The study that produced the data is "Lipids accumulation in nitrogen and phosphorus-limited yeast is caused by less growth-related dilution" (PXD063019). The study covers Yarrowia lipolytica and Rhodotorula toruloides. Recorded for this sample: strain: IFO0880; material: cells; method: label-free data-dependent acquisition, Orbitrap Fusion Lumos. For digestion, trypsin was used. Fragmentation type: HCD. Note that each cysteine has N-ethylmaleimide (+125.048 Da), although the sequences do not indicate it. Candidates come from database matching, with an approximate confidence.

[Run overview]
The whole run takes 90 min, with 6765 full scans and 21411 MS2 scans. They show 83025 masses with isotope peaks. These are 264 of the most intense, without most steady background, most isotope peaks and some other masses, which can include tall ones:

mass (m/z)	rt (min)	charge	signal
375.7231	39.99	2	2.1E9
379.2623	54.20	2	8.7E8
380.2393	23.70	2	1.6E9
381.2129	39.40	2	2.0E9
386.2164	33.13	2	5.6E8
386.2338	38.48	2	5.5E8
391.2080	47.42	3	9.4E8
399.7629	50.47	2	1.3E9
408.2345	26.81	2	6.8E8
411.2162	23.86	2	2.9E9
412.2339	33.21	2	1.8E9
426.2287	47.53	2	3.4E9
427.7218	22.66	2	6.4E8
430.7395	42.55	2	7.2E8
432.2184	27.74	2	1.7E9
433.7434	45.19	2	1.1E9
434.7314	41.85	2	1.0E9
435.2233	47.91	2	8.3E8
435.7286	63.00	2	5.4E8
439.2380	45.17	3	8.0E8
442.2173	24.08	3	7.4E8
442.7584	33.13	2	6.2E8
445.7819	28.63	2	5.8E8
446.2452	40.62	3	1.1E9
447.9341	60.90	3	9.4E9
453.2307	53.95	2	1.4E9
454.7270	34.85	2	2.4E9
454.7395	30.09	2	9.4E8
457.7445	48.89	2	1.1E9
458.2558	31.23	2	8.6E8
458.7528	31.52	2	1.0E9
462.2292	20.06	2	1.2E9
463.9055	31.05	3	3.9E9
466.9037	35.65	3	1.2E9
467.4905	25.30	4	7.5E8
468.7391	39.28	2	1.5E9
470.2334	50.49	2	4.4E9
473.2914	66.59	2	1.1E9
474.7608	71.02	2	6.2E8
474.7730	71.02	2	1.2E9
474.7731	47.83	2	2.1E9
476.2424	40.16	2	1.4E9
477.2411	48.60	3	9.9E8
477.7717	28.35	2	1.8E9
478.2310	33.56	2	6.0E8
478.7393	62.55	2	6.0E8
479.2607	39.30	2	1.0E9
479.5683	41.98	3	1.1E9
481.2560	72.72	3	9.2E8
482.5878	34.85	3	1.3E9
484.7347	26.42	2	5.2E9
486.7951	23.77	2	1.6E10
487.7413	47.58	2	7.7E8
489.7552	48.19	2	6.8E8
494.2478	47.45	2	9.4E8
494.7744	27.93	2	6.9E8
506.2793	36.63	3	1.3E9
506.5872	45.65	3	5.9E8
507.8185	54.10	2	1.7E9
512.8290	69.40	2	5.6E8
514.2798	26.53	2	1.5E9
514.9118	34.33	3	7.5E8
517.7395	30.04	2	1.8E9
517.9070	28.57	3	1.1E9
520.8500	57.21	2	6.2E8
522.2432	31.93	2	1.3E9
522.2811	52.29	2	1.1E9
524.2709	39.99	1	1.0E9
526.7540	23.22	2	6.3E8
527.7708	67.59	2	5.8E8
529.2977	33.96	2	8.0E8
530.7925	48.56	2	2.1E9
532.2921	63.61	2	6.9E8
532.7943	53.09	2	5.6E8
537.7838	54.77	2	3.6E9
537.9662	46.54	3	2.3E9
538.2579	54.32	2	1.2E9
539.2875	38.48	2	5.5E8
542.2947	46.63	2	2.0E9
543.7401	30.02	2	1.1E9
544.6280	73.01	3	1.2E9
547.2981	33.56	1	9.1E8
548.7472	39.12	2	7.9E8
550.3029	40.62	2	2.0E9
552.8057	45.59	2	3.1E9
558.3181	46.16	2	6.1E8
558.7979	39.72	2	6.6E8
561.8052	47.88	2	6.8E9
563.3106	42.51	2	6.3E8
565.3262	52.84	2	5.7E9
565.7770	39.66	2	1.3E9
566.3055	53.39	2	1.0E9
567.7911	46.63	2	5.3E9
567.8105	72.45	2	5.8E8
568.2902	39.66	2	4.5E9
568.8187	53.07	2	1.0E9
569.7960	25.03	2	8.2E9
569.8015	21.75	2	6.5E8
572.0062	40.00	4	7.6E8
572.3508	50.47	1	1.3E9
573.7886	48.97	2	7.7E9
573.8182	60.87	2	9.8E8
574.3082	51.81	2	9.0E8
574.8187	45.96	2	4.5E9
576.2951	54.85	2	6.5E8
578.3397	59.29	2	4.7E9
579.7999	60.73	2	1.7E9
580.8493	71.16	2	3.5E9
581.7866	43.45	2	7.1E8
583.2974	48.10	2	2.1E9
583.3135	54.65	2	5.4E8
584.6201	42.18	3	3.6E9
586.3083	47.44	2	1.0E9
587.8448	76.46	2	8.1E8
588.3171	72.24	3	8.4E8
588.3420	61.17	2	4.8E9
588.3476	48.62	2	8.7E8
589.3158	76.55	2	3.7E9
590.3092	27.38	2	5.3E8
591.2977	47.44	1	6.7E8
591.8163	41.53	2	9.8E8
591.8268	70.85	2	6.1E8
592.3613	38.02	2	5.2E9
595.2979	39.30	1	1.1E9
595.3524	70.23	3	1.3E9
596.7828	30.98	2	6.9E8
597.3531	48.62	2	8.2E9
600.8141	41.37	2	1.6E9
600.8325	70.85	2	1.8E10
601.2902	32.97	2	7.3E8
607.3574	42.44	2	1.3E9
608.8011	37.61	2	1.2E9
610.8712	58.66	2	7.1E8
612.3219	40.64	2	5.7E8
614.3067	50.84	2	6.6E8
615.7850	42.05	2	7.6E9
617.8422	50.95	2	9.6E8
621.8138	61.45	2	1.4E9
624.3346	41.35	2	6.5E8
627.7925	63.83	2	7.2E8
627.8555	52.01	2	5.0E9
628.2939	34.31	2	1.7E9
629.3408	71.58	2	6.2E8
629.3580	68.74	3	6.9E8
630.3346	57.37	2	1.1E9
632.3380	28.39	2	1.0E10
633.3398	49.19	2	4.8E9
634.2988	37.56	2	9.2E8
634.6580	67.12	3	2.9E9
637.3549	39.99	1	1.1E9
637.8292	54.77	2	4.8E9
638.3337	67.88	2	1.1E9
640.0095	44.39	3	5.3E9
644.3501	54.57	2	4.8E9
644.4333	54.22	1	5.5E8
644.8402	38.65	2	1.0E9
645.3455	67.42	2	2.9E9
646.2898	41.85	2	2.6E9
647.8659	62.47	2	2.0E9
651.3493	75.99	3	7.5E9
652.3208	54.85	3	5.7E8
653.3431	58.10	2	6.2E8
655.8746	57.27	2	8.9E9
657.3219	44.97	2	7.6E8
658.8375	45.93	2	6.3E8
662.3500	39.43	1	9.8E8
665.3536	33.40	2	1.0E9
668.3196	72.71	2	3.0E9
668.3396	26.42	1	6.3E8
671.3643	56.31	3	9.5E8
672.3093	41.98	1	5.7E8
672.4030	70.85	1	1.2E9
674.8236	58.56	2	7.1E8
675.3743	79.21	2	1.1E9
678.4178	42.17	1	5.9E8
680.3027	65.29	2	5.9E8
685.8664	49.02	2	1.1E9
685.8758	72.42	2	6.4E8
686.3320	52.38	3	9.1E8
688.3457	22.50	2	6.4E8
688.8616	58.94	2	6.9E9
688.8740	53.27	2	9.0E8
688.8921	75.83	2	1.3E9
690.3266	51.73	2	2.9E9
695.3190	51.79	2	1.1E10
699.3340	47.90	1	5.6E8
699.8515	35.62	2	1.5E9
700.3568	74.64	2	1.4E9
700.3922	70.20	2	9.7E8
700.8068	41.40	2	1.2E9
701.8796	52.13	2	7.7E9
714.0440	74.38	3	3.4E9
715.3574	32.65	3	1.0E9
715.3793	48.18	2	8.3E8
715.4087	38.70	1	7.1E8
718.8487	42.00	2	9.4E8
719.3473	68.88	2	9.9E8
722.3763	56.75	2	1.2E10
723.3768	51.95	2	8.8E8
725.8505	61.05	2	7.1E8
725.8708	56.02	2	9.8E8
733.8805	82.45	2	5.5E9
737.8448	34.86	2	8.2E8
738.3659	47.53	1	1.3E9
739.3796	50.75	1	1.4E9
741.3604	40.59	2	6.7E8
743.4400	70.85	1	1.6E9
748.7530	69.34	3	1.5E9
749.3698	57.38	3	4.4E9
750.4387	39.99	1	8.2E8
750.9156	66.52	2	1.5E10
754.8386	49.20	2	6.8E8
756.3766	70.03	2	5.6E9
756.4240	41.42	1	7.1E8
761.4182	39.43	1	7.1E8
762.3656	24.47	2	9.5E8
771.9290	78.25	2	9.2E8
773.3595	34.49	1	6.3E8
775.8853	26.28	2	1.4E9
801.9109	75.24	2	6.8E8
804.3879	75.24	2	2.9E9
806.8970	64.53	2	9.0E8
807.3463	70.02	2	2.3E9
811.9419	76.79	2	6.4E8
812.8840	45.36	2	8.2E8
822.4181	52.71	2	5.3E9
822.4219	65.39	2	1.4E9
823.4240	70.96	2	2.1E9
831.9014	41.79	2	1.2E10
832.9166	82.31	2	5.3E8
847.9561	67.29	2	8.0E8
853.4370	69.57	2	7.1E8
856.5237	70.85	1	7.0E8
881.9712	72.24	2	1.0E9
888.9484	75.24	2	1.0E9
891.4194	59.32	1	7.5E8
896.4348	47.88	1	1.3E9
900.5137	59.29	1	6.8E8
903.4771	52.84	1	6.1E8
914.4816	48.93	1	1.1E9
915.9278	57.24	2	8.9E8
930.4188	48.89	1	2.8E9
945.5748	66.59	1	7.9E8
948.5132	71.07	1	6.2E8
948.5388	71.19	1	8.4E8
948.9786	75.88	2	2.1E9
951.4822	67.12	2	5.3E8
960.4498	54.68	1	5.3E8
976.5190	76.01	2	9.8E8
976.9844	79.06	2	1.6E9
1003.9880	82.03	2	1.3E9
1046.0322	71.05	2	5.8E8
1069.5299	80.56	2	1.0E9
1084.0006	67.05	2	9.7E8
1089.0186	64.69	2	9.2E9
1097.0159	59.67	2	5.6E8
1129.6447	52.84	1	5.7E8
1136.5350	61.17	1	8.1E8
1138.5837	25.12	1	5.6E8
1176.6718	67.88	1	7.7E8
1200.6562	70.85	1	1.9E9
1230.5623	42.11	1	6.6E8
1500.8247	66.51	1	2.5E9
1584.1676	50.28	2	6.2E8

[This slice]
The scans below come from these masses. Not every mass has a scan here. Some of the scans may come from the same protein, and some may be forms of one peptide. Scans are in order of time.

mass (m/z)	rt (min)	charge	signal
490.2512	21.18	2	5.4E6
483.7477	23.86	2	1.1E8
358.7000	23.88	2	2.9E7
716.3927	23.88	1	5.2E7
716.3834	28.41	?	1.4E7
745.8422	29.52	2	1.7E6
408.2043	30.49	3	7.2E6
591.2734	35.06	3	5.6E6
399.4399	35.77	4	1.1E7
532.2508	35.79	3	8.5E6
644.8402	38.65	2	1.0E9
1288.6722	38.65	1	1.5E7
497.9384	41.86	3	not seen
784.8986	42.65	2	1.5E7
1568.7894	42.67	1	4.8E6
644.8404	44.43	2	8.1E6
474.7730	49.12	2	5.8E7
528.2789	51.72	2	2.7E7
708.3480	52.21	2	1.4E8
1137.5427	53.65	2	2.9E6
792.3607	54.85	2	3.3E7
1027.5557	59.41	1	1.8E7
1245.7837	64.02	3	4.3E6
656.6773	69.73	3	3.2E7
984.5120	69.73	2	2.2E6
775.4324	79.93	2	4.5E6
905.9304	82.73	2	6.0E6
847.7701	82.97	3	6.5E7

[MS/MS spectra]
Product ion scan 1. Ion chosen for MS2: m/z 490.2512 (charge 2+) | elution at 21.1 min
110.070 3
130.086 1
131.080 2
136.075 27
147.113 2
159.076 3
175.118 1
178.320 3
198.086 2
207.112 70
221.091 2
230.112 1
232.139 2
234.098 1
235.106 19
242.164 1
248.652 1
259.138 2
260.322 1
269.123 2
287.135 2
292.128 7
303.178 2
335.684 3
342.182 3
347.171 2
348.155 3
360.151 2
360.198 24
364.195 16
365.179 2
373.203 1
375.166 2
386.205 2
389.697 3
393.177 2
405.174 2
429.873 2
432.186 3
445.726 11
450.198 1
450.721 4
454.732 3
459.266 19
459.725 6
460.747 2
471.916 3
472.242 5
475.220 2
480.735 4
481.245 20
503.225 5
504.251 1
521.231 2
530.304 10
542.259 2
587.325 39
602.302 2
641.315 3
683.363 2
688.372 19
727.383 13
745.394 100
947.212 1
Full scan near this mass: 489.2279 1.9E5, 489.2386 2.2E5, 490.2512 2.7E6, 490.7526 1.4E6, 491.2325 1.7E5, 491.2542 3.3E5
Peptide: AYGTGAVGAGR [99%]
From: VASt domain-containing protein (FGENESH: predicted gene_8.201, A0A0K3CJ17)
Peak assignments:
110.070 3 unknown
130.086 1 unknown
131.080 2 internal-GT-CO
136.075 27 immonium Y
147.113 2 unknown
159.076 3 internal-GT
175.118 1 y1
178.320 3 unknown
198.086 2 unknown
207.112 70 a2
221.091 2 internal-YG
230.112 1 internal-TGA
232.139 2 y2
234.098 1 unknown
235.106 19 b2
242.164 1 unknown
248.652 1 unknown
259.138 2 unknown
260.322 1 unknown
269.123 2 unknown
287.135 2 internal-GTGA
292.128 7 b3
303.178 2 y3
335.684 3 y8-H2O²⁺
342.182 3 unknown
347.171 2 unknown
348.155 3 unknown
360.151 2 unknown
360.198 24 y4
364.195 16 y9-H2O²⁺
365.179 2 a4
373.203 1 y9²⁺
375.166 2 b4-H2O
386.205 2 unknown
389.697 3 unknown
393.177 2 b4
405.174 2 unknown
429.873 2 unknown
432.186 3 b5-H2O
445.726 11 y10-H2O²⁺
450.198 1 b5
450.721 4 unknown
454.732 3 y10²⁺
459.266 19 y5
459.725 6 unknown
460.747 2 unknown
471.916 3 unknown
472.242 5 unknown
475.220 2 unknown
480.735 4 unknown
481.245 20 prec-H2O²⁺
503.225 5 b6-H2O
504.251 1 unknown
521.231 2 b6
530.304 10 y6
542.259 2 unknown
587.325 39 y7
602.302 2 unknown
641.315 3 unknown
683.363 2 unknown
688.372 19 y8
727.383 13 y9-H2O
745.394 100 y9
947.212 1 unknown

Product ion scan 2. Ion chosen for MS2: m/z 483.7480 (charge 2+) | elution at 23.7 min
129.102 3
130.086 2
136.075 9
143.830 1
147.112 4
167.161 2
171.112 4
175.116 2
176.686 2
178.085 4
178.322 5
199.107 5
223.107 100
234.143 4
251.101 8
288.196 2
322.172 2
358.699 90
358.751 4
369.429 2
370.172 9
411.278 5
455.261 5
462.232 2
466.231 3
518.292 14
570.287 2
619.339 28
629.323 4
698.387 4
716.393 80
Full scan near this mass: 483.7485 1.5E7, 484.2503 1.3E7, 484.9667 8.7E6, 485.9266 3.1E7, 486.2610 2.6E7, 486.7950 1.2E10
Peptide: SYPTGNISK [99%]
From: NADH-cytochrome b5 reductase (FGENESH: predicted gene_3.399, A0A0K3CBS1)
Peak assignments:
129.102 3 y1-H2O
130.086 2 y1-NH3
136.075 9 immonium Y
143.830 1 unknown
147.112 4 y1
167.161 2 unknown
171.112 4 internal-PT-CO
175.116 2 unknown
176.686 2 unknown
178.085 4 unknown
178.322 5 unknown
199.107 5 internal-PT
223.107 100 a2
234.143 4 y2
251.101 8 b2
288.196 2 unknown
322.172 2 unknown
358.699 90 y7²⁺
358.751 4 unknown
369.429 2 unknown
370.172 9 internal-PTGN
411.278 5 unknown
455.261 5 unknown
462.232 2 unknown
466.231 3 unknown
518.292 14 y5
570.287 2 internal-PTGNIS
619.339 28 y6
629.323 4 unknown
698.387 4 y7-H2O
716.393 80 y7

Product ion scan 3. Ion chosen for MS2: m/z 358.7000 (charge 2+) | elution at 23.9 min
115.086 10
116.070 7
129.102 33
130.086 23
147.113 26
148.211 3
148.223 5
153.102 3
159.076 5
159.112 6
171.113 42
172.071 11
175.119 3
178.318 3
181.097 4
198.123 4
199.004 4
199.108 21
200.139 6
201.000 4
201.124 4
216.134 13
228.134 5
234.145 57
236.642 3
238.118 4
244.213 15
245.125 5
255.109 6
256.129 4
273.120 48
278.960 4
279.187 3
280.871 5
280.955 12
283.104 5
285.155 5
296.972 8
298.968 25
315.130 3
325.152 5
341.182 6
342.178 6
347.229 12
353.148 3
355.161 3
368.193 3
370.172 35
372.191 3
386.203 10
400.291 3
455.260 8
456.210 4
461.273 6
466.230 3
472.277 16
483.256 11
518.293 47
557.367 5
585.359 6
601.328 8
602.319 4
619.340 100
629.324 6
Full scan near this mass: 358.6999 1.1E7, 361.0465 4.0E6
Against scan 2, this peptide measures about 250.10 Da lighter. The two peak together, so the shorter may have broken off the longer in the ion source. The peaks in common include scan 2's y1, y2, y5 and y6.
Peptide: PTGNISK [99%]
From: NADH-cytochrome b5 reductase (FGENESH: predicted gene_3.399, A0A0K3CBS1)
Peak assignments:
115.086 10 unknown
116.070 7 unknown
129.102 33 y1-H2O
130.086 23 y1-NH3
147.113 26 y1
148.211 3 unknown
148.223 5 unknown
153.102 3 unknown
159.076 5 internal-TG
159.112 6 unknown
171.113 42 a2
172.071 11 internal-GN
175.119 3 unknown
178.318 3 unknown
181.097 4 b2-H2O
198.123 4 unknown
199.004 4 unknown
199.108 21 b2
200.139 6 unknown
201.000 4 unknown
201.124 4 internal-IS
216.134 13 y2-H2O
228.134 5 a3
234.145 57 y2
236.642 3 unknown
238.118 4 b3-H2O
244.213 15 unknown
245.125 5 unknown
255.109 6 internal-TGN-H2O
256.129 4 b3
273.120 48 internal-TGN
278.960 4 unknown
279.187 3 unknown
280.871 5 unknown
280.955 12 unknown
283.104 5 unknown
285.155 5 internal-GNI
296.972 8 unknown
298.968 25 unknown
315.130 3 unknown
325.152 5 unknown
341.182 6 unknown
342.178 6 a4
347.229 12 y3
353.148 3 b4-NH3
355.161 3 unknown
368.193 3 unknown
370.172 35 b4
372.191 3 unknown
386.203 10 internal-TGNI
400.291 3 unknown
455.260 8 a5
456.210 4 unknown
461.273 6 y4
466.230 3 b5-NH3
472.277 16 unknown
483.256 11 b5
518.293 47 y5
557.367 5 unknown
585.359 6 unknown
601.328 8 y6-H2O
602.319 4 y6-NH3
619.340 100 y6
629.324 6 unknown

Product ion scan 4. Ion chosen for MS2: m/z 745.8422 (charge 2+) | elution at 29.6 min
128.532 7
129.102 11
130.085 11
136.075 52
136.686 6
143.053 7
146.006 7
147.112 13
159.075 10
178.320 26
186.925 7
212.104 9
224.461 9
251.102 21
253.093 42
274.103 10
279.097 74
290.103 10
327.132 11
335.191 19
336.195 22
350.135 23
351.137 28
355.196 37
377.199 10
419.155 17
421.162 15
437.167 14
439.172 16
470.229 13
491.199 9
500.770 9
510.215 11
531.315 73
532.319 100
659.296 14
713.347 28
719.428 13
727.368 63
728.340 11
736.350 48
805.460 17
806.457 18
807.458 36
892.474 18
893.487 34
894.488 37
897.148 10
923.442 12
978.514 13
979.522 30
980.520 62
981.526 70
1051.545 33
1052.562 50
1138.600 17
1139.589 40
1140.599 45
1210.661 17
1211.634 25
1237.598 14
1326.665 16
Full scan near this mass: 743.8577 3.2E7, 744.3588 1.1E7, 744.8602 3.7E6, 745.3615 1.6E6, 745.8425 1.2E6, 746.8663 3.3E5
Peptide: no peptide assigned

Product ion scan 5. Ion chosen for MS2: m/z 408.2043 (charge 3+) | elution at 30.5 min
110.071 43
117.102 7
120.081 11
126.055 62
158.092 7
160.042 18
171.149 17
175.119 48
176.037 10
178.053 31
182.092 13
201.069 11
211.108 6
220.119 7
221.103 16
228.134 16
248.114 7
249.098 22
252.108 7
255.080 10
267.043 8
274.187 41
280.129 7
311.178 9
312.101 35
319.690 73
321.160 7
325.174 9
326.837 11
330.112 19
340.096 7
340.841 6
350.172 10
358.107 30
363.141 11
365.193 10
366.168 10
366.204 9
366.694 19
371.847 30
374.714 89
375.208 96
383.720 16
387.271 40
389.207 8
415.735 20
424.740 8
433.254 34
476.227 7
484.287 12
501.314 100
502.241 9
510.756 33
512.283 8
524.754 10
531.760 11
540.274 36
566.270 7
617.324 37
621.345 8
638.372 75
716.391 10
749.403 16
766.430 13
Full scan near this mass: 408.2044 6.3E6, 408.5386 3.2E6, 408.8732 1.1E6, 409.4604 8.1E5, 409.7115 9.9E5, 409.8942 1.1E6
Peptide: ECVQHNLVR [99%]
From: RHTO0S03e05490g1_1 (RHTO0S_03e05490g, A0A061AS41)
Peak assignments:
110.071 43 immonium H
117.102 7 unknown
120.081 11 unknown
126.055 62 unknown
158.092 7 y1-NH3
160.042 18 unknown
171.149 17 unknown
175.119 48 y1
176.037 10 unknown
178.053 31 unknown
182.092 13 unknown
201.069 11 unknown
211.108 6 unknown
220.119 7 unknown
221.103 16 unknown
228.134 16 internal-VQ
248.114 7 unknown
249.098 22 unknown
252.108 7 internal-HN
255.080 10 unknown
267.043 8 unknown
274.187 41 y2
280.129 7 unknown
311.178 9 y5-NH3²⁺
312.101 35 unknown
319.690 73 y5²⁺
321.160 7 unknown
325.174 9 unknown
326.837 11 unknown
330.112 19 a2
340.096 7 b2-H2O
340.841 6 unknown
350.172 10 unknown
358.107 30 b2
363.141 11 unknown
365.193 10 y8³⁺
366.168 10 unknown
366.204 9 unknown
366.694 19 unknown
371.847 30 unknown
374.714 89 unknown
375.208 96 y6-NH3²⁺
383.720 16 y6²⁺
387.271 40 y3
389.207 8 unknown
415.735 20 unknown
424.740 8 y7-NH3²⁺
433.254 34 y7²⁺
476.227 7 unknown
484.287 12 y4-NH3
501.314 100 y4
502.241 9 unknown
510.756 33 unknown
512.283 8 unknown
524.754 10 unknown
531.760 11 unknown
540.274 36 unknown
566.270 7 unknown
617.324 37 unknown
621.345 8 y5-NH3
638.372 75 y5
716.391 10 unknown
749.403 16 y6-NH3
766.430 13 y6

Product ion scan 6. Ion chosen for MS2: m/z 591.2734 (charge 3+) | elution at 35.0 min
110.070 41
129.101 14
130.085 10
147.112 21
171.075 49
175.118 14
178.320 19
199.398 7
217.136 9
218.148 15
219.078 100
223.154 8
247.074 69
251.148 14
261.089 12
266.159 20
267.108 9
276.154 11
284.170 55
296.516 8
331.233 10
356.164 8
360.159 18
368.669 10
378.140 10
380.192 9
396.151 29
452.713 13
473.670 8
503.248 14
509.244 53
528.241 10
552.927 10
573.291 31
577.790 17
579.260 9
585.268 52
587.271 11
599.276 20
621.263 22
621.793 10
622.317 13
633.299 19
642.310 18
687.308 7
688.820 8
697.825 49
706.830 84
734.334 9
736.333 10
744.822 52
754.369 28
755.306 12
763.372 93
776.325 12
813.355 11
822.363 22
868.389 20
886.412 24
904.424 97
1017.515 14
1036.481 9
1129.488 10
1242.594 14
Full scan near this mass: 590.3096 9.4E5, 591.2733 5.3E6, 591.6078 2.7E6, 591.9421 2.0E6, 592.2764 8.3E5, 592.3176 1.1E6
Peptide: DMIEEHLPAHAEDHK [99%]
From: NADH-cytochrome b5 reductase (FGENESH: predicted gene_3.399, A0A0K3CBS1)
Peak assignments:
110.070 41 immonium H
129.101 14 y1-H2O
130.085 10 y1-NH3
147.112 21 y1
171.075 49 unknown
175.118 14 unknown
178.320 19 unknown
199.398 7 unknown
217.136 9 unknown
218.148 15 unknown
219.078 100 a2
223.154 8 internal-HL-CO
247.074 69 b2
251.148 14 internal-HL
261.089 12 unknown
266.159 20 y2-H2O
267.108 9 internal-EH
276.154 11 unknown
284.170 55 y2
296.516 8 unknown
331.233 10 unknown
356.164 8 unknown
360.159 18 b3
368.669 10 y6²⁺
378.140 10 internal-EEH-H2O
380.192 9 internal-EHL
396.151 29 internal-EEH
452.713 13 y8²⁺
473.670 8 unknown
503.248 14 unknown
509.244 53 unknown
528.241 10 y4
552.927 10 y14³⁺
573.291 31 unknown
577.790 17 y10²⁺
579.260 9 unknown
585.268 52 prec-H2O³⁺
587.271 11 b10²⁺
599.276 20 y5
621.263 22 internal-PAHAED
621.793 10 unknown
622.317 13 unknown
633.299 19 y11-H2O²⁺
642.310 18 y11²⁺
687.308 7 b12²⁺
688.820 8 unknown
697.825 49 y12-H2O²⁺
706.830 84 y12²⁺
734.334 9 unknown
736.333 10 y6
744.822 52 b13²⁺
754.369 28 y13-H2O²⁺
755.306 12 b6
763.372 93 y13²⁺
776.325 12 unknown
813.355 11 b14²⁺
822.363 22 unknown
868.389 20 b7
886.412 24 y8-H2O
904.424 97 y8
1017.515 14 y9
1036.481 9 b9
1129.488 10 unknown
1242.594 14 unknown

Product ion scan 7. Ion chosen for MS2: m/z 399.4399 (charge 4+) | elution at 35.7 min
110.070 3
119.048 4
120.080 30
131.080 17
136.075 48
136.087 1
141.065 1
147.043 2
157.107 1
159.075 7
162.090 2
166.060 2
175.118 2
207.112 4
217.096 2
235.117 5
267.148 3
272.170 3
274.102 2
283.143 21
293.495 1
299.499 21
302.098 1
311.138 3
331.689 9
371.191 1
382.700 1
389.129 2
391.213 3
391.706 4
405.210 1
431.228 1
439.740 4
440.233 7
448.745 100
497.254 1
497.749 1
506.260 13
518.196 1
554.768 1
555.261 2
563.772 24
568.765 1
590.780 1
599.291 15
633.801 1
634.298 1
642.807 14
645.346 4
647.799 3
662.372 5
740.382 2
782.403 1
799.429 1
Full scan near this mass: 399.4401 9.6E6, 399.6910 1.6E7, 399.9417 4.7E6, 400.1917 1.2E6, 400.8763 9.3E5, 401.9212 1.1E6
Peptide: YFSADDPHSFRPR [99%]
From: GmrSD restriction endonucleases N-terminal domain-containing protein (AAT19DRAFT_10111, A0A2S9ZZV0)
Peak assignments:
110.070 3 immonium H
119.048 4 unknown
120.080 30 immonium F
131.080 17 internal-SA-CO
136.075 48 immonium Y
136.087 1 unknown
141.065 1 internal-SA-H2O
147.043 2 unknown
157.107 1 y1-H2O
159.075 7 internal-SA
162.090 2 unknown
166.060 2 unknown
175.118 2 y1
207.112 4 unknown
217.096 2 unknown
235.117 5 internal-PH
267.148 3 y6³⁺
272.170 3 y2
274.102 2 internal-SAD
283.143 21 a2
293.495 1 unknown
299.499 21 y7³⁺
302.098 1 internal-ADD
311.138 3 b2
331.689 9 y5²⁺
371.191 1 unknown
382.700 1 unknown
389.129 2 internal-SADD
391.213 3 y6-H2O²⁺
391.706 4 y6-NH3²⁺
405.210 1 unknown
431.228 1 unknown
439.740 4 y7-H2O²⁺
440.233 7 y7-NH3²⁺
448.745 100 y7²⁺
497.254 1 y8-H2O²⁺
497.749 1 y8-NH3²⁺
506.260 13 y8²⁺
518.196 1 unknown
554.768 1 y9-H2O²⁺
555.261 2 y9-NH3²⁺
563.772 24 y9²⁺
568.765 1 unknown
590.780 1 y10-NH3²⁺
599.291 15 y10²⁺
633.801 1 y11-H2O²⁺
634.298 1 y11-NH3²⁺
642.807 14 y11²⁺
645.346 4 y5-NH3
647.799 3 unknown
662.372 5 y5
740.382 2 unknown
782.403 1 y6-NH3
799.429 1 y6

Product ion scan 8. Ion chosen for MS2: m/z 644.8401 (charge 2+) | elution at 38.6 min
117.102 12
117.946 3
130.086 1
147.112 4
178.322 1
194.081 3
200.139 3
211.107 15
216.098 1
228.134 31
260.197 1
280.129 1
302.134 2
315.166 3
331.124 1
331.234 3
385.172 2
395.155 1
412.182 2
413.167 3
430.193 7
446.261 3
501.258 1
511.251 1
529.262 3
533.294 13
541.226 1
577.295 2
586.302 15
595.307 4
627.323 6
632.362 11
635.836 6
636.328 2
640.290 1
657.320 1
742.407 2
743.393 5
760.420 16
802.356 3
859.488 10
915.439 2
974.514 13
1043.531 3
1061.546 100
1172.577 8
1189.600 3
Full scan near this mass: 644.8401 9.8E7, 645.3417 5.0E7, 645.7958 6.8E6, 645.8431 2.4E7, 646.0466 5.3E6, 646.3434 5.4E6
Peptide: VQSDVQVSDAIK [99%]
From: RHTO0S03e05490g1_1 (RHTO0S_03e05490g, A0A061AS41)
Peak assignments:
117.102 12 unknown
117.946 3 unknown
130.086 1 y1-NH3
147.112 4 y1
178.322 1 unknown
194.081 3 unknown
200.139 3 a2
211.107 15 b2-NH3
216.098 1 internal-QS
228.134 31 b2
260.197 1 y2
280.129 1 unknown
302.134 2 internal-SDV
315.166 3 b3
331.124 1 internal-QSD
331.234 3 y3
385.172 2 unknown
395.155 1 unknown
412.182 2 b4-H2O
413.167 3 b4-NH3
430.193 7 b4
446.261 3 y4
501.258 1 unknown
511.251 1 b5-H2O
529.262 3 b5
533.294 13 y5
541.226 1 unknown
577.295 2 unknown
586.302 15 y11-H2O²⁺
595.307 4 y11²⁺
627.323 6 unknown
632.362 11 y6
635.836 6 prec-H2O²⁺
636.328 2 prec-NH3²⁺
640.290 1 b6-NH3
657.320 1 b6
742.407 2 y7-H2O
743.393 5 y7-NH3
760.420 16 y7
802.356 3 unknown
859.488 10 y8
915.439 2 unknown
974.514 13 y9
1043.531 3 y10-H2O
1061.546 100 y10
1172.577 8 y11-NH3
1189.600 3 y11

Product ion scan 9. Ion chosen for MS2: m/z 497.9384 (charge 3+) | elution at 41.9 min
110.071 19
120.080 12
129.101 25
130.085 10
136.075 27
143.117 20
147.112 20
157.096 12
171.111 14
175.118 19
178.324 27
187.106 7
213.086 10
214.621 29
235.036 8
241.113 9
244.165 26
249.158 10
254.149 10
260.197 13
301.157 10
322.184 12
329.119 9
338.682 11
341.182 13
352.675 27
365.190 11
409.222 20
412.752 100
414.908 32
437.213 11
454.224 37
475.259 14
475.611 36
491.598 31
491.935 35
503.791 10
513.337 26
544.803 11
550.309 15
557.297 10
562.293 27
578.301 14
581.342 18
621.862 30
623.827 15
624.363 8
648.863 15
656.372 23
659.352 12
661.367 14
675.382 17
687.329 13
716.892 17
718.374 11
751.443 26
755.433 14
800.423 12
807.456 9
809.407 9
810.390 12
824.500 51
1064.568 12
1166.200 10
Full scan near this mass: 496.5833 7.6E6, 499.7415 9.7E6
Peptide: RRDFELLSASAAR [95%]
From: Proteophosphoglycan ppg4 (Rt10032_c23g6664, A0A511KQJ8)
Peak assignments:
110.071 19 unknown
120.080 12 immonium F
129.101 25 unknown
130.085 10 unknown
136.075 27 unknown
143.117 20 unknown
147.112 20 unknown
157.096 12 unknown
171.111 14 unknown
175.118 19 y1
178.324 27 unknown
187.106 7 unknown
213.086 10 unknown
214.621 29 b3²⁺
235.036 8 unknown
241.113 9 unknown
244.165 26 unknown
249.158 10 unknown
254.149 10 unknown
260.197 13 unknown
301.157 10 unknown
322.184 12 unknown
329.119 9 unknown
338.682 11 unknown
341.182 13 unknown
352.675 27 b5²⁺
365.190 11 unknown
409.222 20 b6²⁺
412.752 100 unknown
414.908 32 unknown
437.213 11 unknown
454.224 37 unknown
475.259 14 y5
475.611 36 unknown
491.598 31 unknown
491.935 35 prec-H2O³⁺
503.791 10 unknown
513.337 26 unknown
544.803 11 b9²⁺
550.309 15 unknown
557.297 10 b4-H2O
562.293 27 y6
578.301 14 unknown
581.342 18 unknown
621.862 30 unknown
623.827 15 b11²⁺
624.363 8 unknown
648.863 15 unknown
656.372 23 unknown
659.352 12 b12²⁺
661.367 14 unknown
675.382 17 y7
687.329 13 b5-NH3
716.892 17 unknown
718.374 11 unknown
751.443 26 unknown
755.433 14 unknown
800.423 12 unknown
807.456 9 unknown
809.407 9 unknown
810.390 12 unknown
824.500 51 unknown
1064.568 12 y10
1166.200 10 unknown

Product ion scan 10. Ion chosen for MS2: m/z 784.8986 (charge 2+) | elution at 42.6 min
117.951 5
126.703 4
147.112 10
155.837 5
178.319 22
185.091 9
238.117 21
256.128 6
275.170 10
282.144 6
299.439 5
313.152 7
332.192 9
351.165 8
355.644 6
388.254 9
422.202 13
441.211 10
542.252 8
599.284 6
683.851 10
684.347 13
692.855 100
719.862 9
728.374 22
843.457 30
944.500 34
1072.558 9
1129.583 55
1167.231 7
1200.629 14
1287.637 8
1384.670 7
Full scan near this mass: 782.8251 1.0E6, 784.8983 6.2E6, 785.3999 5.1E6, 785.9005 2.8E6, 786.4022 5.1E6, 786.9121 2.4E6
Peptide: (ac)-AAPSAGQTGPETALQK [99%]
From: P-loop containing nucleoside triphosphate hydrolase protein (FGENESH: predicted gene_1.562, A0A0K3CC16)
Peak assignments:
117.951 5 unknown
126.703 4 unknown
147.112 10 y1
155.837 5 unknown
178.319 22 unknown
185.091 9 b2
238.117 21 internal-APS-H2O
256.128 6 internal-APS
275.170 10 y2
282.144 6 b3
299.439 5 unknown
313.152 7 internal-PSAG
332.192 9 unknown
351.165 8 b4-H2O
355.644 6 unknown
388.254 9 y3
422.202 13 b5-H2O
441.211 10 unknown
542.252 8 internal-PSAGQT
599.284 6 unknown
683.851 10 y14-H2O²⁺
684.347 13 y14-NH3²⁺
692.855 100 y14²⁺
719.862 9 y15-NH3²⁺
728.374 22 y15²⁺
843.457 30 y8
944.500 34 y9
1072.558 9 y10
1129.583 55 y11
1167.231 7 unknown
1200.629 14 y12
1287.637 8 y13
1384.670 7 unknown

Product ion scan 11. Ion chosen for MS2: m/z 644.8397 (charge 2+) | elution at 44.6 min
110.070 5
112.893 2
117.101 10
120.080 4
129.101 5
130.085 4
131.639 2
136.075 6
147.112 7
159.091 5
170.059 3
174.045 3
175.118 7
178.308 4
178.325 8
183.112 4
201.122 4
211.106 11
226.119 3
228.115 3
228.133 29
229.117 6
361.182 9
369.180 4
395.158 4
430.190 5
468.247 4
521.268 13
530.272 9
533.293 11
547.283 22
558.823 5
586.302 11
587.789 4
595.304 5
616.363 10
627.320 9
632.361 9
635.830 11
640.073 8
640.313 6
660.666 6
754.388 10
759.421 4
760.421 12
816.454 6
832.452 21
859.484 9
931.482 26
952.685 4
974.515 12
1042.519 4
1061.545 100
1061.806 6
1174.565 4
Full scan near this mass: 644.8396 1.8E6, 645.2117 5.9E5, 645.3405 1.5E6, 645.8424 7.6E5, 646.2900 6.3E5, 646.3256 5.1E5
The same precursor as scan 8, but 6 min later. Shared peaks include scan 8's y1, y5, y6, y7, y8, y9, y10 and y11²⁺.
Peptide: VQSDVQVSDAIK [99%]
From: RHTO0S03e05490g1_1 (RHTO0S_03e05490g, A0A061AS41)
Peak assignments:
110.070 5 unknown
112.893 2 unknown
117.101 10 unknown
120.080 4 unknown
129.101 5 y1-H2O
130.085 4 y1-NH3
131.639 2 unknown
136.075 6 unknown
147.112 7 y1
159.091 5 unknown
170.059 3 unknown
174.045 3 unknown
175.118 7 unknown
178.308 4 unknown
178.325 8 unknown
183.112 4 unknown
201.122 4 unknown
211.106 11 b2-NH3
226.119 3 unknown
228.115 3 unknown
228.133 29 b2
229.117 6 unknown
361.182 9 unknown
369.180 4 unknown
395.158 4 unknown
430.190 5 b4
468.247 4 unknown
521.268 13 unknown
530.272 9 unknown
533.293 11 y5
547.283 22 unknown
558.823 5 unknown
586.302 11 y11-H2O²⁺
587.789 4 unknown
595.304 5 y11²⁺
616.363 10 unknown
627.320 9 unknown
632.361 9 y6
635.830 11 prec-H2O²⁺
640.073 8 unknown
640.313 6 unknown
660.666 6 unknown
754.388 10 unknown
759.421 4 unknown
760.421 12 y7
816.454 6 unknown
832.452 21 unknown
859.484 9 y8
931.482 26 unknown
952.685 4 unknown
974.515 12 y9
1042.519 4 unknown
1061.545 100 y10
1061.806 6 unknown
1174.565 4 unknown
Probably co-isolated: LDQDGLVSVGER, charge 2, m/z 644.33; its peaks: 175.118 (y1) | 229.117 (b2) | 361.182 (y3) | 547.283 (y5) | 816.454 (y8) | 931.482 (y9) | 1174.565 (y11)

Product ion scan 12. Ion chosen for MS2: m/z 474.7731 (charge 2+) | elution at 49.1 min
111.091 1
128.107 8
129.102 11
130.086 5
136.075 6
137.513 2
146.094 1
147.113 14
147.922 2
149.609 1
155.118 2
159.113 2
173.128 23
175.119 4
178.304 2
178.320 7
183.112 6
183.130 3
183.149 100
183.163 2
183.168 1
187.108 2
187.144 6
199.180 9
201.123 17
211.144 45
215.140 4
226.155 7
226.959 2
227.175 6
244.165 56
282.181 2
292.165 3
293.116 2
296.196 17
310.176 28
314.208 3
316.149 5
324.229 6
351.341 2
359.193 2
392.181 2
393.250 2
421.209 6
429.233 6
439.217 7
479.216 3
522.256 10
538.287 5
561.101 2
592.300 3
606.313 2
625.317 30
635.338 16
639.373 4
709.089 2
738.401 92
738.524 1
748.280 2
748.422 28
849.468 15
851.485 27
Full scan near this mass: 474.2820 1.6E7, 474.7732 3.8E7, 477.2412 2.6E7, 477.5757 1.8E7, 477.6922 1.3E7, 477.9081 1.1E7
Peptide: VTLIYDPK [99%]
From: P-loop containing nucleoside triphosphate hydrolase protein (FGENESH: predicted gene_1.562, A0A0K3CC16)
Peak assignments:
111.091 1 unknown
128.107 8 unknown
129.102 11 y1-H2O
130.086 5 y1-NH3
136.075 6 immonium Y
137.513 2 unknown
146.094 1 unknown
147.113 14 y1
147.922 2 unknown
149.609 1 unknown
155.118 2 unknown
159.113 2 unknown
173.128 23 a2
175.119 4 unknown
178.304 2 unknown
178.320 7 unknown
183.112 6 b2-H2O
183.130 3 unknown
183.149 100 unknown
183.163 2 unknown
183.168 1 unknown
187.108 2 unknown
187.144 6 unknown
199.180 9 unknown
201.123 17 b2
211.144 45 unknown
215.140 4 unknown
226.155 7 y2-H2O
226.959 2 unknown
227.175 6 unknown
244.165 56 y2
282.181 2 unknown
292.165 3 unknown
293.116 2 unknown
296.196 17 b3-H2O
310.176 28 unknown
314.208 3 b3
316.149 5 unknown
324.229 6 unknown
351.341 2 unknown
359.193 2 y3
392.181 2 internal-IYD
393.250 2 unknown
421.209 6 unknown
429.233 6 unknown
439.217 7 unknown
479.216 3 unknown
522.256 10 y4
538.287 5 unknown
561.101 2 unknown
592.300 3 unknown
606.313 2 unknown
625.317 30 unknown
635.338 16 y5
639.373 4 unknown
709.089 2 unknown
738.401 92 unknown
738.524 1 unknown
748.280 2 unknown
748.422 28 y6
849.468 15 y7
851.485 27 unknown
Probably co-isolated: PIISVEYK, charge 2, m/z 474.77; its peaks: 211.144 (b2) | 310.176 (y2) | 324.229 (b3) | 439.217 (y3) | 538.287 (y4) | 625.317 (y5) | 639.373 (b6) | 738.401 (y6) | 851.485 (y7)

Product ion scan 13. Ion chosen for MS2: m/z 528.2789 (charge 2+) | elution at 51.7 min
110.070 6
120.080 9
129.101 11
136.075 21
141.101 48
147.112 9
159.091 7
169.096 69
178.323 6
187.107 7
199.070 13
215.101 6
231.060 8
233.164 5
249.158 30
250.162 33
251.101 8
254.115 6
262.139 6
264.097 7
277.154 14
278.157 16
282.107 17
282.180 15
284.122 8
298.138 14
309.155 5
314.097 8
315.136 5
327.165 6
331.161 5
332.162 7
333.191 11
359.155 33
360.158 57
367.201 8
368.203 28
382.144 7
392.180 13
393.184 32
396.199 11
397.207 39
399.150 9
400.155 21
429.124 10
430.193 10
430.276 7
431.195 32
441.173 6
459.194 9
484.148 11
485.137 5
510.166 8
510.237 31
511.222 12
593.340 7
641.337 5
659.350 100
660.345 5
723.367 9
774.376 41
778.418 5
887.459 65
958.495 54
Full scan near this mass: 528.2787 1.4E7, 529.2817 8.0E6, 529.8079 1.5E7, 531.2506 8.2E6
Peptide: PALDPTQWK [99%]
From: NADH-cytochrome b5 reductase (FGENESH: predicted gene_3.399, A0A0K3CBS1)
Peak assignments:
110.070 6 unknown
120.080 9 unknown
129.101 11 y1-H2O
136.075 21 unknown
141.101 48 a2
147.112 9 y1
159.091 7 immonium W
169.096 69 b2
178.323 6 unknown
187.107 7 unknown
199.070 13 unknown
215.101 6 unknown
231.060 8 unknown
233.164 5 unknown
249.158 30 unknown
250.162 33 unknown
251.101 8 unknown
254.115 6 unknown
262.139 6 unknown
264.097 7 unknown
277.154 14 unknown
278.157 16 unknown
282.107 17 unknown
282.180 15 b3
284.122 8 unknown
298.138 14 unknown
309.155 5 internal-PTQ-H2O
314.097 8 unknown
315.136 5 unknown
327.165 6 internal-PTQ
331.161 5 unknown
332.162 7 unknown
333.191 11 y2
359.155 33 unknown
360.158 57 unknown
367.201 8 unknown
368.203 28 unknown
382.144 7 unknown
392.180 13 unknown
393.184 32 unknown
396.199 11 unknown
397.207 39 b4
399.150 9 unknown
400.155 21 unknown
429.124 10 unknown
430.193 10 unknown
430.276 7 unknown
431.195 32 unknown
441.173 6 unknown
459.194 9 unknown
484.148 11 unknown
485.137 5 unknown
510.166 8 unknown
510.237 31 unknown
511.222 12 unknown
593.340 7 unknown
641.337 5 y5-H2O
659.350 100 y5
660.345 5 unknown
723.367 9 b7
774.376 41 y6
778.418 5 unknown
887.459 65 y7
958.495 54 y8

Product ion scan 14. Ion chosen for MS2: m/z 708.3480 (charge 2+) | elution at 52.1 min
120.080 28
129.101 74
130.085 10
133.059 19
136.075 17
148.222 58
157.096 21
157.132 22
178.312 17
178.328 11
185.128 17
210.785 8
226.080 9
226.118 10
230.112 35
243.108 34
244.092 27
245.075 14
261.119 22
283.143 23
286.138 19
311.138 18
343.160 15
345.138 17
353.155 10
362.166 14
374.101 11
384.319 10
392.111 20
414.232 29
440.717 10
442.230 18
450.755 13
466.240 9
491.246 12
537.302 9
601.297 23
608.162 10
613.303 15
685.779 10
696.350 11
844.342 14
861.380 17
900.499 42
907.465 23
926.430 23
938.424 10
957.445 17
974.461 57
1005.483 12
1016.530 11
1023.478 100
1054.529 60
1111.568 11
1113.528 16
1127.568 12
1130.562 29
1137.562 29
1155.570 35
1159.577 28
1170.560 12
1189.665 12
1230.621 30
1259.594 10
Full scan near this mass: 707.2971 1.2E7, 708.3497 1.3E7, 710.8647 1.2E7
Peptide: GVEGVLSHQFTQN [99%]
From: RHTO0S03e05490g1_1 (RHTO0S_03e05490g, A0A061AS41)
Peak assignments:
120.080 28 immonium F
129.101 74 a2
130.085 10 unknown
133.059 19 y1
136.075 17 unknown
148.222 58 unknown
157.096 21 b2
157.132 22 unknown
178.312 17 unknown
178.328 11 unknown
185.128 17 unknown
210.785 8 unknown
226.080 9 unknown
226.118 10 unknown
230.112 35 internal-TQ
243.108 34 y2-H2O
244.092 27 y2-NH3
245.075 14 unknown
261.119 22 y2
283.143 23 unknown
286.138 19 b3
311.138 18 unknown
343.160 15 b4
345.138 17 y3-NH3
353.155 10 internal-SHQ
362.166 14 y3
374.101 11 unknown
384.319 10 unknown
392.111 20 unknown
414.232 29 a5
440.717 10 unknown
442.230 18 b5
450.755 13 unknown
466.240 9 internal-LSHQ
491.246 12 unknown
537.302 9 b6-H2O
601.297 23 unknown
608.162 10 unknown
613.303 15 unknown
685.779 10 unknown
696.350 11 unknown
844.342 14 y7-NH3
861.380 17 y7
900.499 42 unknown
907.465 23 b9
926.430 23 unknown
938.424 10 unknown
957.445 17 y8-NH3
974.461 57 y8
1005.483 12 unknown
1016.530 11 unknown
1023.478 100 unknown
1054.529 60 b10
1111.568 11 unknown
1113.528 16 y10-NH3
1127.568 12 unknown
1130.562 29 y10
1137.562 29 b11-H2O
1155.570 35 b11
1159.577 28 unknown
1170.560 12 unknown
1189.665 12 unknown
1230.621 30 unknown
1259.594 10 y11

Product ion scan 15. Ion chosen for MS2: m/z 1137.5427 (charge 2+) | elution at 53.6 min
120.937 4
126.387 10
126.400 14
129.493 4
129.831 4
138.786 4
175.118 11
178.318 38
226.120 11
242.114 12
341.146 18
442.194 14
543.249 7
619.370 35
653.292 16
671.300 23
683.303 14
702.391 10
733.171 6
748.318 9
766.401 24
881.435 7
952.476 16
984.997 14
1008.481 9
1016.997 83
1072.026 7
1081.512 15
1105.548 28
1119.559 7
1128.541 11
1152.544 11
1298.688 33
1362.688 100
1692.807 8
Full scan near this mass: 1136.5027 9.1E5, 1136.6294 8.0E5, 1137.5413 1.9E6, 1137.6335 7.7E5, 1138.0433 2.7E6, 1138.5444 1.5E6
Peptide: (ac)-AQPQDTTQPLAEADM(ox)PPHIR [99%]
From: Uncharacterized protein (AAT19DRAFT_13342, A0A2T0AE95)
Peak assignments:
120.937 4 unknown
126.387 10 unknown
126.400 14 unknown
129.493 4 unknown
129.831 4 unknown
138.786 4 unknown
175.118 11 y1
178.318 38 unknown
226.120 11 internal-QP
242.114 12 b2
341.146 18 internal-PQD
442.194 14 internal-PQDT
543.249 7 unknown
619.370 35 y5
653.292 16 unknown
671.300 23 internal-PQDTTQ
683.303 14 b6
702.391 10 unknown
733.171 6 unknown
748.318 9 unknown
766.401 24 y6
881.435 7 y7
952.476 16 y8
984.997 14 y18-CH4SO²⁺
1008.481 9 y18-NH3²⁺
1016.997 83 y18²⁺
1072.026 7 y19-H2O²⁺
1081.512 15 y9
1105.548 28 prec-CH4SO²⁺
1119.559 7 unknown
1128.541 11 prec-H2O²⁺
1152.544 11 y10
1298.688 33 y12-CH4SO
1362.688 100 y12
1692.807 8 unknown

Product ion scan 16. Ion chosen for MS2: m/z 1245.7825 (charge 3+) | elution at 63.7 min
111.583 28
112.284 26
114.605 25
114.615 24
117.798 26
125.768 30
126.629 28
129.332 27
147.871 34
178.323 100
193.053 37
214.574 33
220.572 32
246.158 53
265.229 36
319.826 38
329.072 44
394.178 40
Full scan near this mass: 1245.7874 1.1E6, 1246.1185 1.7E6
Peptide: unidentified

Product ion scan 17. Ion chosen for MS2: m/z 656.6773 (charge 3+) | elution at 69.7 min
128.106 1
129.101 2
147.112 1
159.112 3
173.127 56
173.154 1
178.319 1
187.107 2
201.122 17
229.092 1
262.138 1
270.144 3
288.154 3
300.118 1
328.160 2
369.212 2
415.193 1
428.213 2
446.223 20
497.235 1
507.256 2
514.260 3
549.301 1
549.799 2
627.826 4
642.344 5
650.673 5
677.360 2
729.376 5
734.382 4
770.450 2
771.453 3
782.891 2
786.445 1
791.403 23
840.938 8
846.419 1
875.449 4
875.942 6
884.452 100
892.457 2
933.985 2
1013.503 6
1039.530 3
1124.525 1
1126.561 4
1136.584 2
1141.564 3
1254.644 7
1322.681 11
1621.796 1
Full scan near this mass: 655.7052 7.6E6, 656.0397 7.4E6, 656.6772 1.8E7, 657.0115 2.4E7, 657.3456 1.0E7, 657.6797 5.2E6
Peptide: TVSVNNVLQHFSPVPSDK [99%]
From: RHTO0S03e05490g1_1 (RHTO0S_03e05490g, A0A061AS41)
Peak assignments:
128.106 1 unknown
129.101 2 y1-H2O
147.112 1 y1
159.112 3 internal-VS-CO
173.127 56 a2
173.154 1 unknown
178.319 1 unknown
187.107 2 internal-VS
201.122 17 b2
229.092 1 internal-NN
262.138 1 y2
270.144 3 b3-H2O
288.154 3 b3
300.118 1 internal-PSD
328.160 2 internal-VNN
369.212 2 b4-H2O
415.193 1 internal-SVNN
428.213 2 y4-H2O
446.223 20 y4
497.235 1 unknown
507.256 2 y9²⁺
514.260 3 unknown
549.301 1 unknown
549.799 2 unknown
627.826 4 y11²⁺
642.344 5 y6
650.673 5 prec-H2O³⁺
677.360 2 y12²⁺
729.376 5 y7
734.382 4 y13²⁺
770.450 2 unknown
771.453 3 unknown
782.891 2 y14-NH3²⁺
786.445 1 unknown
791.403 23 y14²⁺
840.938 8 y15²⁺
846.419 1 unknown
875.449 4 y16-H2O²⁺
875.942 6 y16-NH3²⁺
884.452 100 y16²⁺
892.457 2 unknown
933.985 2 y17²⁺
1013.503 6 y9
1039.530 3 unknown
1124.525 1 y10-NH3
1126.561 4 unknown
1136.584 2 unknown
1141.564 3 y10
1254.644 7 y11
1322.681 11 unknown
1621.796 1 unknown

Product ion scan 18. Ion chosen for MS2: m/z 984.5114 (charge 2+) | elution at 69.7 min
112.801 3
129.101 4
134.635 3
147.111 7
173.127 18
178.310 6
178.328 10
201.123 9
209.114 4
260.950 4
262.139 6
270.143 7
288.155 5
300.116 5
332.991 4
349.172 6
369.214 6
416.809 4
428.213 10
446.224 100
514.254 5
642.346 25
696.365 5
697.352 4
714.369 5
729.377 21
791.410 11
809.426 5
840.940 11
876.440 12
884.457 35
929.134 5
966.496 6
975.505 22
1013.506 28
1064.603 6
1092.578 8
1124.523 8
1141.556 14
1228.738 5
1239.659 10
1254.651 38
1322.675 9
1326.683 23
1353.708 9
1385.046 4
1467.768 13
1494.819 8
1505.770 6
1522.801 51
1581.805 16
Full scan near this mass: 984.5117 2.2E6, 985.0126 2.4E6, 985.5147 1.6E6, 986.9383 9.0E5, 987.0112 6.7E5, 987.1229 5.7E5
Same neutral mass as scan 17, at another charge and at about the same time. Recurring here: that scan's y6, y7, y9, y10, y11, y14²⁺, y15²⁺ and y16²⁺.
Peptide: TVSVNNVLQHFSPVPSDK [99%]
From: RHTO0S03e05490g1_1 (RHTO0S_03e05490g, A0A061AS41)
Peak assignments:
112.801 3 unknown
129.101 4 y1-H2O
134.635 3 unknown
147.111 7 y1
173.127 18 a2
178.310 6 unknown
178.328 10 unknown
201.123 9 b2
209.114 4 unknown
260.950 4 unknown
262.139 6 y2
270.143 7 b3-H2O
288.155 5 b3
300.116 5 internal-PSD
332.991 4 unknown
349.172 6 y3
369.214 6 b4-H2O
416.809 4 unknown
428.213 10 y4-H2O
446.224 100 y4
514.254 5 unknown
642.346 25 y6
696.365 5 b7-H2O
697.352 4 b7-NH3
714.369 5 b7
729.377 21 y7
791.410 11 y14²⁺
809.426 5 unknown
840.940 11 y15²⁺
876.440 12 y8
884.457 35 y16²⁺
929.134 5 unknown
966.496 6 unknown
975.505 22 prec-H2O²⁺
1013.506 28 y9
1064.603 6 unknown
1092.578 8 b10
1124.523 8 y10-NH3
1141.556 14 y10
1228.738 5 unknown
1239.659 10 b11
1254.651 38 y11
1322.675 9 unknown
1326.683 23 b12
1353.708 9 y12
1385.046 4 unknown
1467.768 13 y13
1494.819 8 unknown
1505.770 6 b14-NH3
1522.801 51 b14
1581.805 16 y14

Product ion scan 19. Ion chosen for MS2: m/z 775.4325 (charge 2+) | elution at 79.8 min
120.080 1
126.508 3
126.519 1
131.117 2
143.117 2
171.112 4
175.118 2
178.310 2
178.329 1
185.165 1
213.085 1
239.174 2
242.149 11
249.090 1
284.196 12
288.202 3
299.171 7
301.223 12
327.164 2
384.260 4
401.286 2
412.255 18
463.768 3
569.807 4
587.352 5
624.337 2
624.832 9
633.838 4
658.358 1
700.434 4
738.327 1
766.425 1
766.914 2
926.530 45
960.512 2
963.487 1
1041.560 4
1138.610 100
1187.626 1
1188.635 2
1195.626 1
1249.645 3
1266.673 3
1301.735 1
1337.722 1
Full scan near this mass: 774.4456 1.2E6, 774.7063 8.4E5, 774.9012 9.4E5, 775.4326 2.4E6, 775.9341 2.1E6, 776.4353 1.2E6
Peptide: LGLQPDPEIGEILR [99%]
From: RHTO0S09e04082g1_1 (RHTO0S_09e04082g, A0A061B959)
Peak assignments:
120.080 1 unknown
126.508 3 unknown
126.519 1 unknown
131.117 2 unknown
143.117 2 a2
171.112 4 b2
175.118 2 y1
178.310 2 unknown
178.329 1 unknown
185.165 1 unknown
213.085 1 internal-PD
239.174 2 unknown
242.149 11 internal-LQ
249.090 1 unknown
284.196 12 b3
288.202 3 y2
299.171 7 internal-GLQ
301.223 12 unknown
327.164 2 unknown
384.260 4 y3-NH3
401.286 2 y3
412.255 18 b4
463.768 3 y8²⁺
569.807 4 y10²⁺
587.352 5 y5
624.337 2 b6
624.832 9 y11-H2O²⁺
633.838 4 y11²⁺
658.358 1 unknown
700.434 4 y6
738.327 1 unknown
766.425 1 prec-H2O²⁺
766.914 2 prec-NH3²⁺
926.530 45 y8
960.512 2 unknown
963.487 1 unknown
1041.560 4 y9
1138.610 100 y10
1187.626 1 unknown
1188.635 2 unknown
1195.626 1 unknown
1249.645 3 y11-NH3
1266.673 3 y11
1301.735 1 unknown
1337.722 1 unknown

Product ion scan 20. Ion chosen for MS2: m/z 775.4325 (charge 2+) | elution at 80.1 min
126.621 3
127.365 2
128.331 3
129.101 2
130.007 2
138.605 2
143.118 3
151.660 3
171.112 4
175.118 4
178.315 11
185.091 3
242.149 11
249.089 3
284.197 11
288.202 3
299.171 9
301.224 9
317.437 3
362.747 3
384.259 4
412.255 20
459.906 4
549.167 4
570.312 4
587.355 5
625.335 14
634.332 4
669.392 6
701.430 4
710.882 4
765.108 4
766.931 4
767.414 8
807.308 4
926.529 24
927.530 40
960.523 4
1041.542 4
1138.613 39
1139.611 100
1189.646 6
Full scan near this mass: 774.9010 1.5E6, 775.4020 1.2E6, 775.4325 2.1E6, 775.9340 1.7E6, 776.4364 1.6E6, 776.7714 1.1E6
Same precursor as scan 19 and at about the same time. Shared peaks include that scan's b3, b4, y1, y2, y5, y8, y9 and y10.
Peptide: LGLQPDPEIGEILR [99%]
From: RHTO0S09e04082g1_1 (RHTO0S_09e04082g, A0A061B959)
Peak assignments:
126.621 3 unknown
127.365 2 unknown
128.331 3 unknown
129.101 2 unknown
130.007 2 unknown
138.605 2 unknown
143.118 3 a2
151.660 3 unknown
171.112 4 b2
175.118 4 y1
178.315 11 unknown
185.091 3 unknown
242.149 11 unknown
249.089 3 unknown
284.197 11 b3
288.202 3 y2
299.171 9 internal-GLQ
301.224 9 unknown
317.437 3 unknown
362.747 3 unknown
384.259 4 y3-NH3
412.255 20 b4
459.906 4 unknown
549.167 4 unknown
570.312 4 unknown
587.355 5 y5
625.335 14 unknown
634.332 4 unknown
669.392 6 unknown
701.430 4 unknown
710.882 4 unknown
765.108 4 unknown
766.931 4 unknown
767.414 8 unknown
807.308 4 unknown
926.529 24 y8
927.530 40 unknown
960.523 4 unknown
1041.542 4 y9
1138.613 39 y10
1139.611 100 unknown
1189.646 6 unknown

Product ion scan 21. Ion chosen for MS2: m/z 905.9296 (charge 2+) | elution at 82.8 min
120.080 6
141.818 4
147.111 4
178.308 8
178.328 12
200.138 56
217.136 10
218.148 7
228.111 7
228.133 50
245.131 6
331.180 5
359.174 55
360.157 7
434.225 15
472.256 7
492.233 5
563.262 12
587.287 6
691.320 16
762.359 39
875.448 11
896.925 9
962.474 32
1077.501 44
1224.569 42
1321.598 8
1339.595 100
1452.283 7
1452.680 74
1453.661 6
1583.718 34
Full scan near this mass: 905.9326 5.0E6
Peptide: NLMLDFDSLAQESEAK [99%]
From: GmrSD restriction endonucleases N-terminal domain-containing protein (AAT19DRAFT_10111, A0A2S9ZZV0)
Peak assignments:
120.080 6 immonium F
141.818 4 unknown
147.111 4 y1
178.308 8 unknown
178.328 12 unknown
200.138 56 a2
217.136 10 internal-LM-CO
218.148 7 y2
228.111 7 unknown
228.133 50 b2
245.131 6 internal-LM
331.180 5 a3
359.174 55 b3
360.157 7 internal-MLD
434.225 15 y4
472.256 7 b4
492.233 5 unknown
563.262 12 y5
587.287 6 b5
691.320 16 y6
762.359 39 y7
875.448 11 y8
896.925 9 prec-H2O²⁺
962.474 32 y9
1077.501 44 y10
1224.569 42 y11
1321.598 8 unknown
1339.595 100 y12
1452.283 7 unknown
1452.680 74 y13
1453.661 6 unknown
1583.718 34 y14

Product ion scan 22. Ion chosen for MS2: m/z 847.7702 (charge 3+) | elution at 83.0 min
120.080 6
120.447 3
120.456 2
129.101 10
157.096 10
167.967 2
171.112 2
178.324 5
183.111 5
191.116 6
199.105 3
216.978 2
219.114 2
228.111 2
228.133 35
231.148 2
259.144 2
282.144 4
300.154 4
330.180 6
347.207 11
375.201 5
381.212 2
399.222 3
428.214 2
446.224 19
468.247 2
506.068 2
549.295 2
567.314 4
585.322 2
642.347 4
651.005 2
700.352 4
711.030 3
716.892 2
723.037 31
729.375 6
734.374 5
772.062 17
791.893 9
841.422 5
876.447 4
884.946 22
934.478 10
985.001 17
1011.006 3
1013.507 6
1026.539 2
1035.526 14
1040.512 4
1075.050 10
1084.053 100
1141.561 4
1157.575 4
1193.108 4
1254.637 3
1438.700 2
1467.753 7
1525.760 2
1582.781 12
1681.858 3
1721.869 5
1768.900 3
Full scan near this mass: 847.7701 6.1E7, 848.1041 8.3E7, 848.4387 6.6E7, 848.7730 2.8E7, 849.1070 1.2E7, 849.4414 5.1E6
Relative to scan 17, this peptide measures about 573.28 Da heavier. The peaks in common include scan 17's y4, y6, y7, y9, y10, y11 and y13²⁺.
Peptide: GVAFPTTVSVN(deam)NVLQHFSPVPSDK [98%]
From: RHTO0S03e05490g1_1 (RHTO0S_03e05490g, A0A061AS41)
Peak assignments:
120.080 6 immonium F
120.447 3 unknown
120.456 2 unknown
129.101 10 a2
157.096 10 b2
167.967 2 unknown
171.112 2 internal-VA
178.324 5 unknown
183.111 5 unknown
191.116 6 internal-AF-CO
199.105 3 internal-PT
216.978 2 unknown
219.114 2 internal-AF
228.111 2 unknown
228.133 35 b3
231.148 2 unknown
259.144 2 unknown
282.144 4 internal-PTT-H2O
300.154 4 internal-PTT
330.180 6 unknown
347.207 11 a4
375.201 5 b4
381.212 2 internal-SPVP
399.222 3 internal-PTTV
428.214 2 y4-H2O
446.224 19 y4
468.247 2 unknown
506.068 2 unknown
549.295 2 unknown
567.314 4 unknown
585.322 2 internal-PTTVSV
642.347 4 y6
651.005 2 unknown
700.352 4 unknown
711.030 3 unknown
716.892 2 unknown
723.037 31 unknown
729.375 6 y7
734.374 5 y13²⁺
772.062 17 y21³⁺
791.893 9 y14²⁺
841.422 5 y15²⁺
876.447 4 y8
884.946 22 y16²⁺
934.478 10 y17²⁺
985.001 17 y18²⁺
1011.006 3 unknown
1013.507 6 y9
1026.539 2 unknown
1035.526 14 y19²⁺
1040.512 4 unknown
1075.050 10 y20-H2O²⁺
1084.053 100 y20²⁺
1141.561 4 y10
1157.575 4 y21²⁺
1193.108 4 y22²⁺
1254.637 3 y11
1438.700 2 unknown
1467.753 7 y13
1525.760 2 unknown
1582.781 12 y14
1681.858 3 y15
1721.869 5 unknown
1768.900 3 y16

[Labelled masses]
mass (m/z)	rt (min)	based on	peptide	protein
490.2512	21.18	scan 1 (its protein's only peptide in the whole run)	AYGTGAVGAGR	VASt domain-containing protein (A0A0K3CJ17) (rests on one peptide)
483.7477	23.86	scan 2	SYPTGNISK	NADH-cytochrome b5 reductase (A0A0K3CBS1)
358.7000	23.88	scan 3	PTGNISK	NADH-cytochrome b5 reductase (A0A0K3CBS1)
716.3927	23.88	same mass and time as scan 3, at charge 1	PTGNISK	NADH-cytochrome b5 reductase (A0A0K3CBS1)
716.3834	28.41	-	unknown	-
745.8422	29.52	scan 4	unknown	-
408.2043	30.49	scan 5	ECVQHNLVR	RHTO0S03e05490g1_1 (A0A061AS41)
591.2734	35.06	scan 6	DMIEEHLPAHAEDHK	NADH-cytochrome b5 reductase (A0A0K3CBS1)
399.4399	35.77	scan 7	YFSADDPHSFRPR	GmrSD restriction endonucleases N-terminal domain-containing protein (A0A2S9ZZV0)
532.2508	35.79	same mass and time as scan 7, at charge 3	YFSADDPHSFRPR	GmrSD restriction endonucleases N-terminal domain-containing protein (A0A2S9ZZV0)
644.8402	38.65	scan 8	VQSDVQVSDAIK	RHTO0S03e05490g1_1 (A0A061AS41)
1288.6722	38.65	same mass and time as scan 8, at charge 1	VQSDVQVSDAIK	RHTO0S03e05490g1_1 (A0A061AS41)
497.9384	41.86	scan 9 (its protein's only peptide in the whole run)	RRDFELLSASAAR	Proteophosphoglycan ppg4 (A0A511KQJ8) (rests on one peptide)
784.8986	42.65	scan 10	(ac)-AAPSAGQTGPETALQK	P-loop containing nucleoside triphosphate hydrolase protein (A0A0K3CC16)
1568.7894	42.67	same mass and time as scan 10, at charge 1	(ac)-AAPSAGQTGPETALQK	P-loop containing nucleoside triphosphate hydrolase protein (A0A0K3CC16)
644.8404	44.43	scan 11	VQSDVQVSDAIK	RHTO0S03e05490g1_1 (A0A061AS41)
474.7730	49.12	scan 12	VTLIYDPK	P-loop containing nucleoside triphosphate hydrolase protein (A0A0K3CC16)
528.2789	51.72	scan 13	PALDPTQWK	NADH-cytochrome b5 reductase (A0A0K3CBS1)
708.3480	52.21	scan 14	GVEGVLSHQFTQN	RHTO0S03e05490g1_1 (A0A061AS41)
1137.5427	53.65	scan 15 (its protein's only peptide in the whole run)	(ac)-AQPQDTTQPLAEADM(ox)PPHIR	Uncharacterized protein (A0A2T0AE95) (rests on one peptide)
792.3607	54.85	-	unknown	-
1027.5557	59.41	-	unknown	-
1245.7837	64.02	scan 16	unknown	-
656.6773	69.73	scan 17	TVSVNNVLQHFSPVPSDK	RHTO0S03e05490g1_1 (A0A061AS41)
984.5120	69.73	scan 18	TVSVNNVLQHFSPVPSDK	RHTO0S03e05490g1_1 (A0A061AS41)
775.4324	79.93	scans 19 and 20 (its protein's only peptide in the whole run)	LGLQPDPEIGEILR	RHTO0S09e04082g1_1 (A0A061B959) (rests on one peptide)
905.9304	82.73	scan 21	NLMLDFDSLAQESEAK	GmrSD restriction endonucleases N-terminal domain-containing protein (A0A2S9ZZV0)
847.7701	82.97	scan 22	GVAFPTTVSVN(deam)NVLQHFSPVPSDK	RHTO0S03e05490g1_1 (A0A061AS41)

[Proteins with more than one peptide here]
- Scans 2, 3, 6 and 13: 4 peptides of NADH-cytochrome b5 reductase (FGENESH: predicted gene_3.399, A0A0K3CBS1). These scans cover residues 60-68, 136-144 and 255-269 of its 307 residues.
- Scans 5, 8, 11, 14, 17, 18 and 22: 5 peptides of RHTO0S03e05490g1_1 (RHTO0S_03e05490g, A0A061AS41). These scans cover residues 74-97, 186-198, 301-309 and 352-363 of its 383 residues.
- Scans 7 and 21: 2 peptides of GmrSD restriction endonucleases N-terminal domain-containing protein (AAT19DRAFT_10111, A0A2S9ZZV0). These scans cover residues 345-357 and 376-391 of its 1155 residues.
- Scans 10 and 12: 2 peptides of P-loop containing nucleoside triphosphate hydrolase protein (FGENESH: predicted gene_1.562, A0A0K3CC16). These scans cover residues 2-17 and 158-165 of its 841 residues.